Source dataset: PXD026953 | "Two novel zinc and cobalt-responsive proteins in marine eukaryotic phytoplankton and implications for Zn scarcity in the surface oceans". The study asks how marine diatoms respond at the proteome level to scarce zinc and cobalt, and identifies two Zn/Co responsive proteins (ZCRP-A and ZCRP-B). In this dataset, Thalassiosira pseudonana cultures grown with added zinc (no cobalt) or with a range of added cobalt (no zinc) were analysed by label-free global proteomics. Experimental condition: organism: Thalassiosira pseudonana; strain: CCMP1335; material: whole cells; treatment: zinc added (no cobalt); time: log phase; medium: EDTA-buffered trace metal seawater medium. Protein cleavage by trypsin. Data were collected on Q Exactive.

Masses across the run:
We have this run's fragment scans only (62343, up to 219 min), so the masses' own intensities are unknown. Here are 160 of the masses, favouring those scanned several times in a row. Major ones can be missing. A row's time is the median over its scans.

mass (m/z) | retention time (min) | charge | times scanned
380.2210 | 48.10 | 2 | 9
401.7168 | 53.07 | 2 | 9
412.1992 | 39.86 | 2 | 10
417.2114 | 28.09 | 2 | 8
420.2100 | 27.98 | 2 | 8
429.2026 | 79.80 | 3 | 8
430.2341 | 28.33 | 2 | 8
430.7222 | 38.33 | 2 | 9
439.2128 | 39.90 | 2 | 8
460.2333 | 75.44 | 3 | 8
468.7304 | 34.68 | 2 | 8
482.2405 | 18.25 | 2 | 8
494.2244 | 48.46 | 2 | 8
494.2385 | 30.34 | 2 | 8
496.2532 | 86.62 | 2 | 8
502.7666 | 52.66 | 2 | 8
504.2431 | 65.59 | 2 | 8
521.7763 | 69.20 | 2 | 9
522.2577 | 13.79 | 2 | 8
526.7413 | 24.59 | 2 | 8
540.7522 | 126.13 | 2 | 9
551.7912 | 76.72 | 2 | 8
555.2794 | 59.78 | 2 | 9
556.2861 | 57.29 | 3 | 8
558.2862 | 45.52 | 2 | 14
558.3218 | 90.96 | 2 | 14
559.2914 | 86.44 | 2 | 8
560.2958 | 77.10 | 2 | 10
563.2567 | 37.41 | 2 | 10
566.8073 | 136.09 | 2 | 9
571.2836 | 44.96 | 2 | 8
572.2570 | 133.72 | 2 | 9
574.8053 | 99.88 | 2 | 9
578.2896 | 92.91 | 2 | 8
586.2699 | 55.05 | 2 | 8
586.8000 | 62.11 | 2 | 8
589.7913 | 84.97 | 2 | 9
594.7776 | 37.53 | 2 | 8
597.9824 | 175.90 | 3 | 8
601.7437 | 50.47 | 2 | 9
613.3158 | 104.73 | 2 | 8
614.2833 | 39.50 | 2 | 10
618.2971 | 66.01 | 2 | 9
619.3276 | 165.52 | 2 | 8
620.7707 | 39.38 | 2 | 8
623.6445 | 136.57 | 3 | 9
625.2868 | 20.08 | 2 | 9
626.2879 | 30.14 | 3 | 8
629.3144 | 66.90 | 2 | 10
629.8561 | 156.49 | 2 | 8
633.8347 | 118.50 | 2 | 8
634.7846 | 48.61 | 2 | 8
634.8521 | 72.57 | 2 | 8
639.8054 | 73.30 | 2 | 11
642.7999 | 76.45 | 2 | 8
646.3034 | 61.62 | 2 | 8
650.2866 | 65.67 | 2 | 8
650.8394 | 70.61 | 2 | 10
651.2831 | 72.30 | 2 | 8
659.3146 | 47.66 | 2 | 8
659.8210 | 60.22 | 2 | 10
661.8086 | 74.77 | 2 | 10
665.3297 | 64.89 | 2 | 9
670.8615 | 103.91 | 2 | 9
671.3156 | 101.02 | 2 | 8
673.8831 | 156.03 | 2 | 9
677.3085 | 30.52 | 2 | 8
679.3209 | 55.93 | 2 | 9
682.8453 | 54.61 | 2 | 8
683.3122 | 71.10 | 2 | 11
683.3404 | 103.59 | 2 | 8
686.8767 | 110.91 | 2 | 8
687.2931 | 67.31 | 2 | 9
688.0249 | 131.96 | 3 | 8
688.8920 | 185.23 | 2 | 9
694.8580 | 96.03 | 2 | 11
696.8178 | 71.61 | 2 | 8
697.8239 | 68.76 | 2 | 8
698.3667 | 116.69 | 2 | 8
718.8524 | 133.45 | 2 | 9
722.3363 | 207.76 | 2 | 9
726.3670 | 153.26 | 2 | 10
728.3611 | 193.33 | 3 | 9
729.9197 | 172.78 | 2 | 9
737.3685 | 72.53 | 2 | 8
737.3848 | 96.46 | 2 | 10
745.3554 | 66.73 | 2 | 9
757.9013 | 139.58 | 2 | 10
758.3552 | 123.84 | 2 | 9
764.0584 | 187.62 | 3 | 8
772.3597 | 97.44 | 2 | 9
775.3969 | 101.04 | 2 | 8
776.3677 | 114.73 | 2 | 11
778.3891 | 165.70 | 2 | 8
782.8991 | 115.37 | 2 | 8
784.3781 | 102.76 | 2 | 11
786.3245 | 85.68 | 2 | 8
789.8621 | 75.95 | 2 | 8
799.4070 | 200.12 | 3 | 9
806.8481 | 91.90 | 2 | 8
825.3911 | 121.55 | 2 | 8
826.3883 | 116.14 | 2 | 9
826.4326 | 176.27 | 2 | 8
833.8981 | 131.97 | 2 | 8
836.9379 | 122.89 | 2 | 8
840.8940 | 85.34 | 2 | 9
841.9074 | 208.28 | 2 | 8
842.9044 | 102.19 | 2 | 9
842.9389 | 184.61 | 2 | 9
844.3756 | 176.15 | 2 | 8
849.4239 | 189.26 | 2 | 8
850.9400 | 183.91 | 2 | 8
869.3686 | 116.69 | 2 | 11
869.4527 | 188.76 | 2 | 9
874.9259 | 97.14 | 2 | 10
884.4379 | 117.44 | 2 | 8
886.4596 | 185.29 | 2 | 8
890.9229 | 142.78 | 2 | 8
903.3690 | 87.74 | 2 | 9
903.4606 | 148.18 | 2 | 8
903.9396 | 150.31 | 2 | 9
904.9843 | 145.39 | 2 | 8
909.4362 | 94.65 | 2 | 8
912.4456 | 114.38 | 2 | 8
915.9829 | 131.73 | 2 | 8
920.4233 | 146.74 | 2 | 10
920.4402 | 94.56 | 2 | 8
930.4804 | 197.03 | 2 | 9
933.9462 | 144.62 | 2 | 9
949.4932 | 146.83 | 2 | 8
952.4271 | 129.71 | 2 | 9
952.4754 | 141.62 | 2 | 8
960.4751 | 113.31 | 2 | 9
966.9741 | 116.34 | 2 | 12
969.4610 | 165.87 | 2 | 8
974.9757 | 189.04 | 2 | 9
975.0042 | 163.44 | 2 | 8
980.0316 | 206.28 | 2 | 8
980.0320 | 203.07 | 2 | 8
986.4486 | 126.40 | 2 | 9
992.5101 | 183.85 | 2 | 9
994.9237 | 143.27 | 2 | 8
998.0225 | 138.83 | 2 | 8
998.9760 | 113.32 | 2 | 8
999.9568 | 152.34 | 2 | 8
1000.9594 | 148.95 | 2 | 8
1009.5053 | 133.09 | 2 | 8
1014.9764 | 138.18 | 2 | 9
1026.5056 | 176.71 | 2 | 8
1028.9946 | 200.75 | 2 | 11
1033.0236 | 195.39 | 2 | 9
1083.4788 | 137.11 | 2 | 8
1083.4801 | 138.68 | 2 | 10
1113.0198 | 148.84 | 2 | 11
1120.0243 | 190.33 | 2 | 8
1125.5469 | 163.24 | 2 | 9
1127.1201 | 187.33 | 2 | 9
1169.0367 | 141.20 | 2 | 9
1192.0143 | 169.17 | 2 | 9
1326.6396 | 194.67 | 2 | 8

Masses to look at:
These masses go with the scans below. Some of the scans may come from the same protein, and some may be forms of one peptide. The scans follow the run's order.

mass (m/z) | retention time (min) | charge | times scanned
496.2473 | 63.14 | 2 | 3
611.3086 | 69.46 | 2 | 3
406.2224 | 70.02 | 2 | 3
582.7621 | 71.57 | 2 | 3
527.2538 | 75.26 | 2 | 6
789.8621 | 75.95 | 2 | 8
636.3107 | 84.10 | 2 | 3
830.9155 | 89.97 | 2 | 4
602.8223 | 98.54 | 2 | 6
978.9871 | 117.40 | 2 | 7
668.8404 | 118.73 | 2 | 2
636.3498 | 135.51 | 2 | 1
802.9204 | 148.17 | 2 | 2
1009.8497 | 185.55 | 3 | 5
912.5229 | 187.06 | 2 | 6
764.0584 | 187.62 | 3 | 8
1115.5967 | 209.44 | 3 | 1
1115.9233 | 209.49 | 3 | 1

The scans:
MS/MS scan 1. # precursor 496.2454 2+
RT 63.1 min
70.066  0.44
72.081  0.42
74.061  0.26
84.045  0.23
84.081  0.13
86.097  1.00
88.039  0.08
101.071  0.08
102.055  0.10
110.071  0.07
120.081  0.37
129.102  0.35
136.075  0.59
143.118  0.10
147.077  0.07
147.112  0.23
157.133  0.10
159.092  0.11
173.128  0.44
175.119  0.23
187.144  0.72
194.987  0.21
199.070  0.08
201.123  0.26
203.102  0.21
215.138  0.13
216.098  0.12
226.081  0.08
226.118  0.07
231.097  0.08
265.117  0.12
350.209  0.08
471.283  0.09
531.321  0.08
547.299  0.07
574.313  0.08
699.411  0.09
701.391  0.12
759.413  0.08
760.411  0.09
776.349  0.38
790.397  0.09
Fragment matches: none
Putative peptide: no confident match

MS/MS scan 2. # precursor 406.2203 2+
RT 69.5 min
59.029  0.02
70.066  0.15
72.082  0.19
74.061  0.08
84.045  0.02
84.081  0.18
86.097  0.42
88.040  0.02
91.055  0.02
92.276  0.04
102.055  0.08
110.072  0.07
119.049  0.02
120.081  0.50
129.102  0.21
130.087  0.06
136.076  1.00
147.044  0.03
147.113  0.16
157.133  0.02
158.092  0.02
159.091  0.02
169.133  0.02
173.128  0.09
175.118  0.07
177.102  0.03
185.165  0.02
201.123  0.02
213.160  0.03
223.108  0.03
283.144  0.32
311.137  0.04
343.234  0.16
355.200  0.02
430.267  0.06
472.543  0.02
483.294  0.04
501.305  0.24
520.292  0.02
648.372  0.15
Fragment matches:
147.113 y1 +K
343.234 y3 +PV
430.267 y4 +S
501.305 y5 +A
648.372 y6 +F
311.137 b2 +YF
129.102 y1-H2O
130.087 y1-NH3
483.294 y5-H2O
283.144 a2
355.200 internal-ASPV
70.066 immonium P
72.082 immonium V
84.081 immonium K-NH3
120.081 immonium F
136.076 immonium Y
Putative peptide: YFASPVK (prob. 0.99)

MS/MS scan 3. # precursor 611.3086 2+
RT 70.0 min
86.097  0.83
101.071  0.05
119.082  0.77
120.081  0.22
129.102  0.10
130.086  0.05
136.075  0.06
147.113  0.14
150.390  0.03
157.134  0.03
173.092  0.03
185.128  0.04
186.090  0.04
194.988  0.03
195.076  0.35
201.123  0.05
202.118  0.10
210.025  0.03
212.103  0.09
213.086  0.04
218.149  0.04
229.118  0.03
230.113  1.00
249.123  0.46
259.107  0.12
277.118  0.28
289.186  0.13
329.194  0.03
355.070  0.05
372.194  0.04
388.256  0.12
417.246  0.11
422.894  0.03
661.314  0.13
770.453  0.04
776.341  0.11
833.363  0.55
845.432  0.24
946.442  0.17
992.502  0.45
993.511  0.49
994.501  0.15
Fragment matches:
147.113 y1 +K
218.149 y2 +A
289.186 y3 +A
388.256 y4 +V
845.432 y9
992.502 y10 +F
230.113 b2 +TQ
129.102 y1-H2O
130.086 y1-NH3
201.123 y2-NH3
212.103 b2-H2O
213.086 b2-NH3
202.118 a2
101.071 immonium Q
120.081 immonium F
993.511 y10 iso1
Putative peptide: TQFGGDEVVAAK (prob. 0.99)

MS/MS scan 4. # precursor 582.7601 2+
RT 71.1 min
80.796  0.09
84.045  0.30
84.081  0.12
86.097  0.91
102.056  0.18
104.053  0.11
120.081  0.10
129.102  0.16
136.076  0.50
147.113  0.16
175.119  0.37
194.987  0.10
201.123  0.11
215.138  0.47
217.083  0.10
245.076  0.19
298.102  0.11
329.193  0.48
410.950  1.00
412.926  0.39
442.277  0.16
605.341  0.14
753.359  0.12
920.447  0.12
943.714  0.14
Fragment matches:
175.119 y1 +R
329.193 y3 +GP
442.277 y4 +L
605.341 y5 +Y
920.447 y8 +ADE
245.076 b2 +ED
298.102 b3-H2O
102.056 a1
217.083 a2
84.045 immonium E-H2O
86.097 immonium L/I
136.076 immonium Y
Putative peptide: EDADEYLGPR (prob. 0.99)

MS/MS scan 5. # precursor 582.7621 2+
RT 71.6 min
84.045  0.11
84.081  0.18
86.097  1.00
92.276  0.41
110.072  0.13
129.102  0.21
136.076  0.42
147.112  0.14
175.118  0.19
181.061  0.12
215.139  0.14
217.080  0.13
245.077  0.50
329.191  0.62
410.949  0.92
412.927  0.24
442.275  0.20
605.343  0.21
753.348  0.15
Same precursor as scan 4 and at about the same time. Recurring here: that scan's b2, y1, y3, y4 and y5.
Fragment matches:
175.118 y1 +R
329.191 y3 +GP
442.275 y4 +L
605.343 y5 +Y
245.077 b2 +ED
217.080 a2
84.045 immonium E-H2O
86.097 immonium L/I
136.076 immonium Y
Putative peptide: EDADEYLGPR (prob. 0.99)

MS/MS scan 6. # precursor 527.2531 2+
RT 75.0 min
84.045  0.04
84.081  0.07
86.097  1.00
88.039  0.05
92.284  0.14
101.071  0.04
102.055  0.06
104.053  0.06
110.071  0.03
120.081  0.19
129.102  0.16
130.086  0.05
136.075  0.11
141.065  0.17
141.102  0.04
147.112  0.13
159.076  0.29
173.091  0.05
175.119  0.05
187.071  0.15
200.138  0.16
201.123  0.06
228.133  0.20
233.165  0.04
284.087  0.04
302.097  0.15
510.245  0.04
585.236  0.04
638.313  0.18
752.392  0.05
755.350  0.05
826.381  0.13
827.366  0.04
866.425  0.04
Fragment matches: none
Putative peptide: no confident match

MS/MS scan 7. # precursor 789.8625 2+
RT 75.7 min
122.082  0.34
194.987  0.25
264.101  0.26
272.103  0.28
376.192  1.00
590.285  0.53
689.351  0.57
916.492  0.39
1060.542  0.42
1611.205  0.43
Fragment matches:
376.192 y3 +SNR
590.285 y5 +DV
689.351 y6 +V
916.492 y9 +GGI
1060.542 y11 +GS
272.103 b3-H2O
Putative peptide: GTMDNGSGGIVDVSNR (prob. 0.90)

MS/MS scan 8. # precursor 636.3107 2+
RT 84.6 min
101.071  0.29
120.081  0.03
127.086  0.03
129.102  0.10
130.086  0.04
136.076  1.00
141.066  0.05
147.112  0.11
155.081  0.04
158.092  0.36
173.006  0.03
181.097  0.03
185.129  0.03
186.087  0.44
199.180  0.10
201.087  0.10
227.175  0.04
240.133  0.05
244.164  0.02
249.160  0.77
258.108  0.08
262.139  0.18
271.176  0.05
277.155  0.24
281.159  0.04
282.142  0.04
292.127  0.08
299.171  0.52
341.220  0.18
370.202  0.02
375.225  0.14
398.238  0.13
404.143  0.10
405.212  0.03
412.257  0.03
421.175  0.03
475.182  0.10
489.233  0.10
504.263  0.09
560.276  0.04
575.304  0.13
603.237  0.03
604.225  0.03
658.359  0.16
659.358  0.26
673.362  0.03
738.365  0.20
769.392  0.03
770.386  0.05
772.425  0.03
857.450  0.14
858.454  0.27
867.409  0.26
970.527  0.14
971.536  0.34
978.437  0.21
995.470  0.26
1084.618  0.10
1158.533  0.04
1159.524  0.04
Fragment matches:
147.112 y1 +K
262.139 y2 +D
375.225 y3 +I
504.263 y4 +E
575.304 y5 +A
738.365 y6 +Y
867.409 y7 +E
995.470 y8 +Q
1158.533 y9 +Y
277.155 b2 +LY
405.212 b3 +Q
129.102 y1-H2O
130.086 y1-NH3
978.437 y8-NH3
489.233 y8-H2O++
249.160 a2
201.087 internal-AE
258.108 internal-QE
292.127 internal-YQ
421.175 internal-YQE
101.071 immonium Q
136.076 immonium Y
Putative peptide: LYQEYAEIDK (prob. 0.99)
Apparently also in the isolation window: NAIIAQPYGPPK/2 at m/z 634.85, with b2 186.087, y2 244.164, b3 299.171, y3 341.220, y4 398.238, b4 412.257, y6 658.359, y8 857.450

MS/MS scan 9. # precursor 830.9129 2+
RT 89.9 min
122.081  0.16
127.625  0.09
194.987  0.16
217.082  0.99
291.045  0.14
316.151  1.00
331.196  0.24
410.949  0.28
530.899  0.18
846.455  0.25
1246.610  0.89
Fragment matches:
331.196 y3 +PSK
846.455 y8
1246.610 y12
217.082 b2 +SE
316.151 b3 +V
Putative peptide: SEVVGDEVAITTEPSK (prob. 0.90)

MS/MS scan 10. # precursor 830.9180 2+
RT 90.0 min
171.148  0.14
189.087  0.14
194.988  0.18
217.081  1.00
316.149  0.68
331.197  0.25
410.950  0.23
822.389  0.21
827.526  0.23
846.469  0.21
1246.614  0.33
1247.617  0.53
Same precursor as scan 9 and at about the same time. Recurring here: scan 9's b2, b3, y3 and y12.
Fragment matches:
331.197 y3 +PSK
1246.614 y12
217.081 b2 +SE
316.149 b3 +V
189.087 a2
Putative peptide: SEVVGDEVAITTEPSK (prob. 0.90)

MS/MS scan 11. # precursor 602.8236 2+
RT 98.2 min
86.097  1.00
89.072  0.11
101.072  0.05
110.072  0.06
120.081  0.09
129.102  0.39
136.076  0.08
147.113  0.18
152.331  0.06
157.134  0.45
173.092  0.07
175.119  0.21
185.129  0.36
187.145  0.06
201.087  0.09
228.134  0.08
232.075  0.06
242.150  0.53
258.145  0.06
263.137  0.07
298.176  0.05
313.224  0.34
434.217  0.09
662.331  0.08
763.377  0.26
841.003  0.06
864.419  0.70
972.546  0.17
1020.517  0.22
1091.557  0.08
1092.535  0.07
Fragment matches:
175.119 y1 +R
434.217 y3 +VC[+57.0215]
662.331 y5 +LD
763.377 y6 +T
864.419 y7 +T
1020.517 y9 +GV
1091.557 y10 +A
185.129 b2 +LA
242.150 b3 +G
157.134 a2
228.134 internal-AGV
258.145 internal-GVT
86.097 immonium L/I
Putative peptide: LAGVTTLDVC[+57.0215]R (prob. 0.99)

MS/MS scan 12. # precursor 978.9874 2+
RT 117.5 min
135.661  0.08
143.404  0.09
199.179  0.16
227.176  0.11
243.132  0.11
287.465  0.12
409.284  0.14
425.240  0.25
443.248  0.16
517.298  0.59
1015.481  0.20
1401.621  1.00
Fragment matches:
517.298 y5
1401.621 y13
227.176 b2 +LL
443.248 b4 +ES
425.240 b4-H2O
199.179 a2
243.132 internal-LE
Putative peptide: LLESLPEDEDAEVPSSVK (prob. 0.60)

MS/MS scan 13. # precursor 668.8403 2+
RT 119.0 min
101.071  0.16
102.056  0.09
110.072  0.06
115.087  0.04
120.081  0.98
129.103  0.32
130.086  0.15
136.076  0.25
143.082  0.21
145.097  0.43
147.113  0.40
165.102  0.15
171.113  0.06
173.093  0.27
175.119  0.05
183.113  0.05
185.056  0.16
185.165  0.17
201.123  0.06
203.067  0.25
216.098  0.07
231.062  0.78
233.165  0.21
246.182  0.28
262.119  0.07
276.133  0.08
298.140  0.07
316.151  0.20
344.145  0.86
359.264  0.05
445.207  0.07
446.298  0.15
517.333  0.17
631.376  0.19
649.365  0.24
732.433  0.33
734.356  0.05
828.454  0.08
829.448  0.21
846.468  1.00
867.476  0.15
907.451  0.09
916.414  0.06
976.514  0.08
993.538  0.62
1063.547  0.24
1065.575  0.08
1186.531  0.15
Fragment matches:
147.113 y1 +K
246.182 y2 +V
359.264 y3 +I
446.298 y4 +S
517.333 y5 +A
631.376 y6 +N
846.468 y8 +NT
993.538 y9 +F
231.062 b2 +DD
344.145 b3 +L
129.103 y1-H2O
130.086 y1-NH3
828.454 y8-H2O
829.448 y8-NH3
976.514 y9-NH3
203.067 a2
316.151 a3
183.113 internal-SI-H2O
201.123 internal-SI
216.098 internal-NT
262.119 internal-FN
120.081 immonium F
Putative peptide: DDLFNTNASIVK (prob. 0.99)

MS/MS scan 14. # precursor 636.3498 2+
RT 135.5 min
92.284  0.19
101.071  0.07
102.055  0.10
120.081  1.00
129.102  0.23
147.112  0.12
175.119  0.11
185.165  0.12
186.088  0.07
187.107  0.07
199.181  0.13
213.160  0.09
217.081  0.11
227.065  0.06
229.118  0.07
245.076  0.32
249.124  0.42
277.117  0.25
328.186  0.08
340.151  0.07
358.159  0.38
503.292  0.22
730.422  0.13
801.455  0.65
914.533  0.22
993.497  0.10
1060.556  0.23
Fragment matches:
175.119 y1 +R
503.292 y5
730.422 y7 +NL
801.455 y8 +A
914.533 y9 +I
245.076 b2 +ED
358.159 b3 +L
227.065 b2-H2O
340.151 b3-H2O
102.055 a1
217.081 a2
186.088 internal-AN
229.118 internal-DL
Putative peptide: EDLIANLGTVAR (prob. 0.99)

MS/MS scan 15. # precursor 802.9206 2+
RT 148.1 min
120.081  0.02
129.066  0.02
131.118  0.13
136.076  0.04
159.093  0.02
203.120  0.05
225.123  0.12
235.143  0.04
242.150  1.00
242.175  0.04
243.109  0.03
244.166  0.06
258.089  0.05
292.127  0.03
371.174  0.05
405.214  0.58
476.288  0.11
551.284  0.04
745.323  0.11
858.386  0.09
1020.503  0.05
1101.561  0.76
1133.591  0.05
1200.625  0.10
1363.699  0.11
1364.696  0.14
Fragment matches:
244.166 y2 +PK
1101.561 y10
551.284 y10++
1200.625 y11 +V
1363.699 y12 +Y
242.150 b2 +LQ
405.214 b3 +Y
225.123 b2-NH3
258.089 internal-PC[+57.0215]
292.127 internal-QY
371.174 internal-PC[+57.0215]I
136.076 immonium Y
1364.696 y12 iso1
Putative peptide: LQYVPC[+57.0215]ISTADLPK (prob. 0.85)

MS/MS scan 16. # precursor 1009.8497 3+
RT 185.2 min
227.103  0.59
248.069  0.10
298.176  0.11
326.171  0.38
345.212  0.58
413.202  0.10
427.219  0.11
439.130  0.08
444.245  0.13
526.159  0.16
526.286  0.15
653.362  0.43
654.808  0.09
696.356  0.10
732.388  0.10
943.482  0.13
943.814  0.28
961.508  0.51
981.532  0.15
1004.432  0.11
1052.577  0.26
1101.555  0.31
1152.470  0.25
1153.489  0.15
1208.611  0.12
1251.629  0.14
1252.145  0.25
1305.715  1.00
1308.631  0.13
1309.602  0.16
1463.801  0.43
Fragment matches:
345.212 y3 +PTK
981.532 y9
1052.577 y10 +A
1305.715 y13 +PGV
653.362 y13++
1251.629 y24++
298.176 b3 +LSP
427.219 b4 +E
526.286 b5 +V
696.356 b7-H2O
227.103 internal-PE
248.069 internal-SC[+57.0215]
326.171 internal-PEV
413.202 internal-SPEV
439.130 internal-C[+57.0215]YD
526.159 internal-SC[+57.0215]YD
Putative peptide: LSPEVSTLSC[+57.0215]YDIVGTPGVAADLSHIPTK (prob. 0.90)

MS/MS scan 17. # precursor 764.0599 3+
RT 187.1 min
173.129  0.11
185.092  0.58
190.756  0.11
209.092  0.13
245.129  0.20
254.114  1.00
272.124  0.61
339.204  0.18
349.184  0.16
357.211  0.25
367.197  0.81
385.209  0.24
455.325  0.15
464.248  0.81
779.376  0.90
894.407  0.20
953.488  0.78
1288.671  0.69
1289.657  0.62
Fragment matches:
367.197 y3 +GYK
464.248 y4 +P
779.376 y7 +PSM
894.407 y8 +D
1288.671 y12
953.488 y17++
185.092 b2 +SP
272.124 b3 +S
385.209 b4 +L
349.184 y3-H2O
254.114 b3-H2O
357.211 a4
245.129 internal-PF
Putative peptide: SPSLPFMNKPALLDPSMPGYK (prob. 0.90)

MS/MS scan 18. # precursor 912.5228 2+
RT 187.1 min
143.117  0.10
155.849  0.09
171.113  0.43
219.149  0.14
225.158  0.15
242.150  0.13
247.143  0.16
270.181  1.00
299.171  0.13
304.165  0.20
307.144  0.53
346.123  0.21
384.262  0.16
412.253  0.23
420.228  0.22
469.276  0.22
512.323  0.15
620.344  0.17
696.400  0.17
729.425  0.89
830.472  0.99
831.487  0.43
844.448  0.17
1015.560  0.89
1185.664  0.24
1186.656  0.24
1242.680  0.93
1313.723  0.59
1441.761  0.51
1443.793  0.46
Fragment matches:
307.144 y2 +C[+57.0215]K
420.228 y3 +L
620.344 y5 +SL
830.472 y7 +PL
1015.560 y9 +GQ
1185.664 y11 +GI
1242.680 y12 +G
1313.723 y13 +A
171.113 b2 +VA
270.181 b3 +V
696.400 b9
143.117 a2
242.150 internal-LGA
299.171 internal-IGQ
Putative peptide: VAVLGAAGGIGQPLSLLC[+57.0215]K (prob. 0.99)

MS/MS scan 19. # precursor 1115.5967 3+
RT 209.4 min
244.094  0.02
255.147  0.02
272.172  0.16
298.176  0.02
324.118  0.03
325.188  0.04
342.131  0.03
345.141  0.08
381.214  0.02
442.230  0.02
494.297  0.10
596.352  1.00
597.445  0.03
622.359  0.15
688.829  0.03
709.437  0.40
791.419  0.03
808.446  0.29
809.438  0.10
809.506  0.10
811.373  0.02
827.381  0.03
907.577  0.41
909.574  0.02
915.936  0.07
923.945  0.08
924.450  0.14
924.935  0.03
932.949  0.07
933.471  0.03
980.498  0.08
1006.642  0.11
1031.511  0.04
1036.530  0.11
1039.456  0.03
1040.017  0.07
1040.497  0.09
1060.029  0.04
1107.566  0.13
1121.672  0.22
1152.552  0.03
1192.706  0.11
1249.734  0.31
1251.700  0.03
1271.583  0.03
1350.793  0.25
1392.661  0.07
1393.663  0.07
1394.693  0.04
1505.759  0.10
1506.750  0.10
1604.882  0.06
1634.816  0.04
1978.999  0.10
Fragment matches:
272.172 y2 +PR
596.352 y6
709.437 y7 +I
907.577 y9 +VV
1006.642 y10 +V
1121.672 y11 +D
1192.706 y12 +A
1249.734 y13 +G
1350.793 y14 +T
298.176 b3 +LPS
494.297 b5 +PV
622.359 b6 +Q
808.446 b7 +W
255.147 y2-NH3
791.419 b7-NH3
244.094 internal-GAD
325.188 internal-PVQ
345.141 internal-TGAD
381.214 internal-PSPV
Putative peptide: LPSPVQWPM[+15.9949]AGNGGLEETLTGADVVVIPAGVPR with an M+1 precursor (prob. 0.60) or LPSPVQWPM[+15.9949]AGN[+0.9840]GGLEETLTGADVVVIPAGVPR (prob. 0.25)
The extra dalton could be deamidation or an isotope peak.

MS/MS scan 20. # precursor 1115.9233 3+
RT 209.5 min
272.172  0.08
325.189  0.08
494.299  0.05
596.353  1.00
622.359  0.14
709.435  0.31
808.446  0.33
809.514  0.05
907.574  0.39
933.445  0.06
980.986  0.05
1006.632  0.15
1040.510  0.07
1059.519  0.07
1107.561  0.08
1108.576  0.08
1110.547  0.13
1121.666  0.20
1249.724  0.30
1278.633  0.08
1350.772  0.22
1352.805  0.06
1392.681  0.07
Fragment matches:
272.172 y2 +PR
596.353 y6
709.435 y7 +I
907.574 y9 +VV
1006.632 y10 +V
1121.666 y11 +D
1249.724 y13 +GA
1350.772 y14 +T
494.299 b5
622.359 b6 +Q
808.446 b7 +W
325.189 internal-PVQ
Putative peptide: LPSPVQWPM[+15.9949]AGNGGLEETLTGADVVVIPAGVPR with an M+2 precursor (prob. 0.70) or LPSPVQWPM[+15.9949]AGN[+0.9840]GGLEETLTGADVVVIPAGVPR with an M+1 precursor (prob. 0.15)
The extra dalton could be deamidation or an isotope peak.

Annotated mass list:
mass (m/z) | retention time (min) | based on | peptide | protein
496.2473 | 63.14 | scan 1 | no label | -
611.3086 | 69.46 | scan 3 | TQFGGDEVVAAK | MDH1
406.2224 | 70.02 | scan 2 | YFASPVK | MDH1
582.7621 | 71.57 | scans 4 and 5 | EDADEYLGPR | Heat shock protein Hsp90 (B8C311)
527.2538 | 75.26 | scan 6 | no label | -
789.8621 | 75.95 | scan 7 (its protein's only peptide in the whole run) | GTMDNGSGGIVDVSNR | Uncharacterized protein (B8CG95) (rests on one peptide)
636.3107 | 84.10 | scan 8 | LYQEYAEIDK | Photosystem II Psb27 protein (B8BX97)
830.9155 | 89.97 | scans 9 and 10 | SEVVGDEVAITTEPSK | LPD
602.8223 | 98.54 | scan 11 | LAGVTTLDVC[+57.0215]R | MDH1
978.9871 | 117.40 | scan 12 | LLESLPEDEDAEVPSSVK (uncertain) | Heat shock protein Hsp90 (B8C311), if the peptide is right
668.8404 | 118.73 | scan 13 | DDLFNTNASIVK | MDH1
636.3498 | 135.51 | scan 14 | EDLIANLGTVAR | Heat shock protein Hsp90 (B8C311)
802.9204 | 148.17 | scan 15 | LQYVPC[+57.0215]ISTADLPK | Rieske domain-containing protein (B8CBE4)
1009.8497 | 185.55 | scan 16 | LSPEVSTLSC[+57.0215]YDIVGTPGVAADLSHIPTK | MDH1
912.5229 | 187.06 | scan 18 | VAVLGAAGGIGQPLSLLC[+57.0215]K | MDH1
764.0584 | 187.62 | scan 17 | SPSLPFMNKPALLDPSMPGYK | Lhcr7
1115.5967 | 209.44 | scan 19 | LPSPVQWPM[+15.9949]AGNGGLEETLTGADVVVIPAGVPR with an M+1 precursor (uncertain) | MDH1
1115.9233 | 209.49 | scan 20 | LPSPVQWPM[+15.9949]AGNGGLEETLTGADVVVIPAGVPR with an M+2 precursor (uncertain) | MDH1

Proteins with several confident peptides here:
- Scans 2, 3, 11, 13, 16, 18, 19 and 20: 7 peptides of Malate dehydrogenase (MDH1, B8BQC2, Thalassiosira pseudonana). These scans cover residues 36-83, 90-122, 129-140, 184-194, 247-258 and 303-309 of its 352 residues.
- Scans 4, 5 and 14: 2 peptides of Heat shock protein Hsp90 (THAPSDRAFT_22766, B8C311, Thalassiosira pseudonana). These scans cover residues 73-84 and 168-177 of its 710 residues. Scan 12 may belong here too.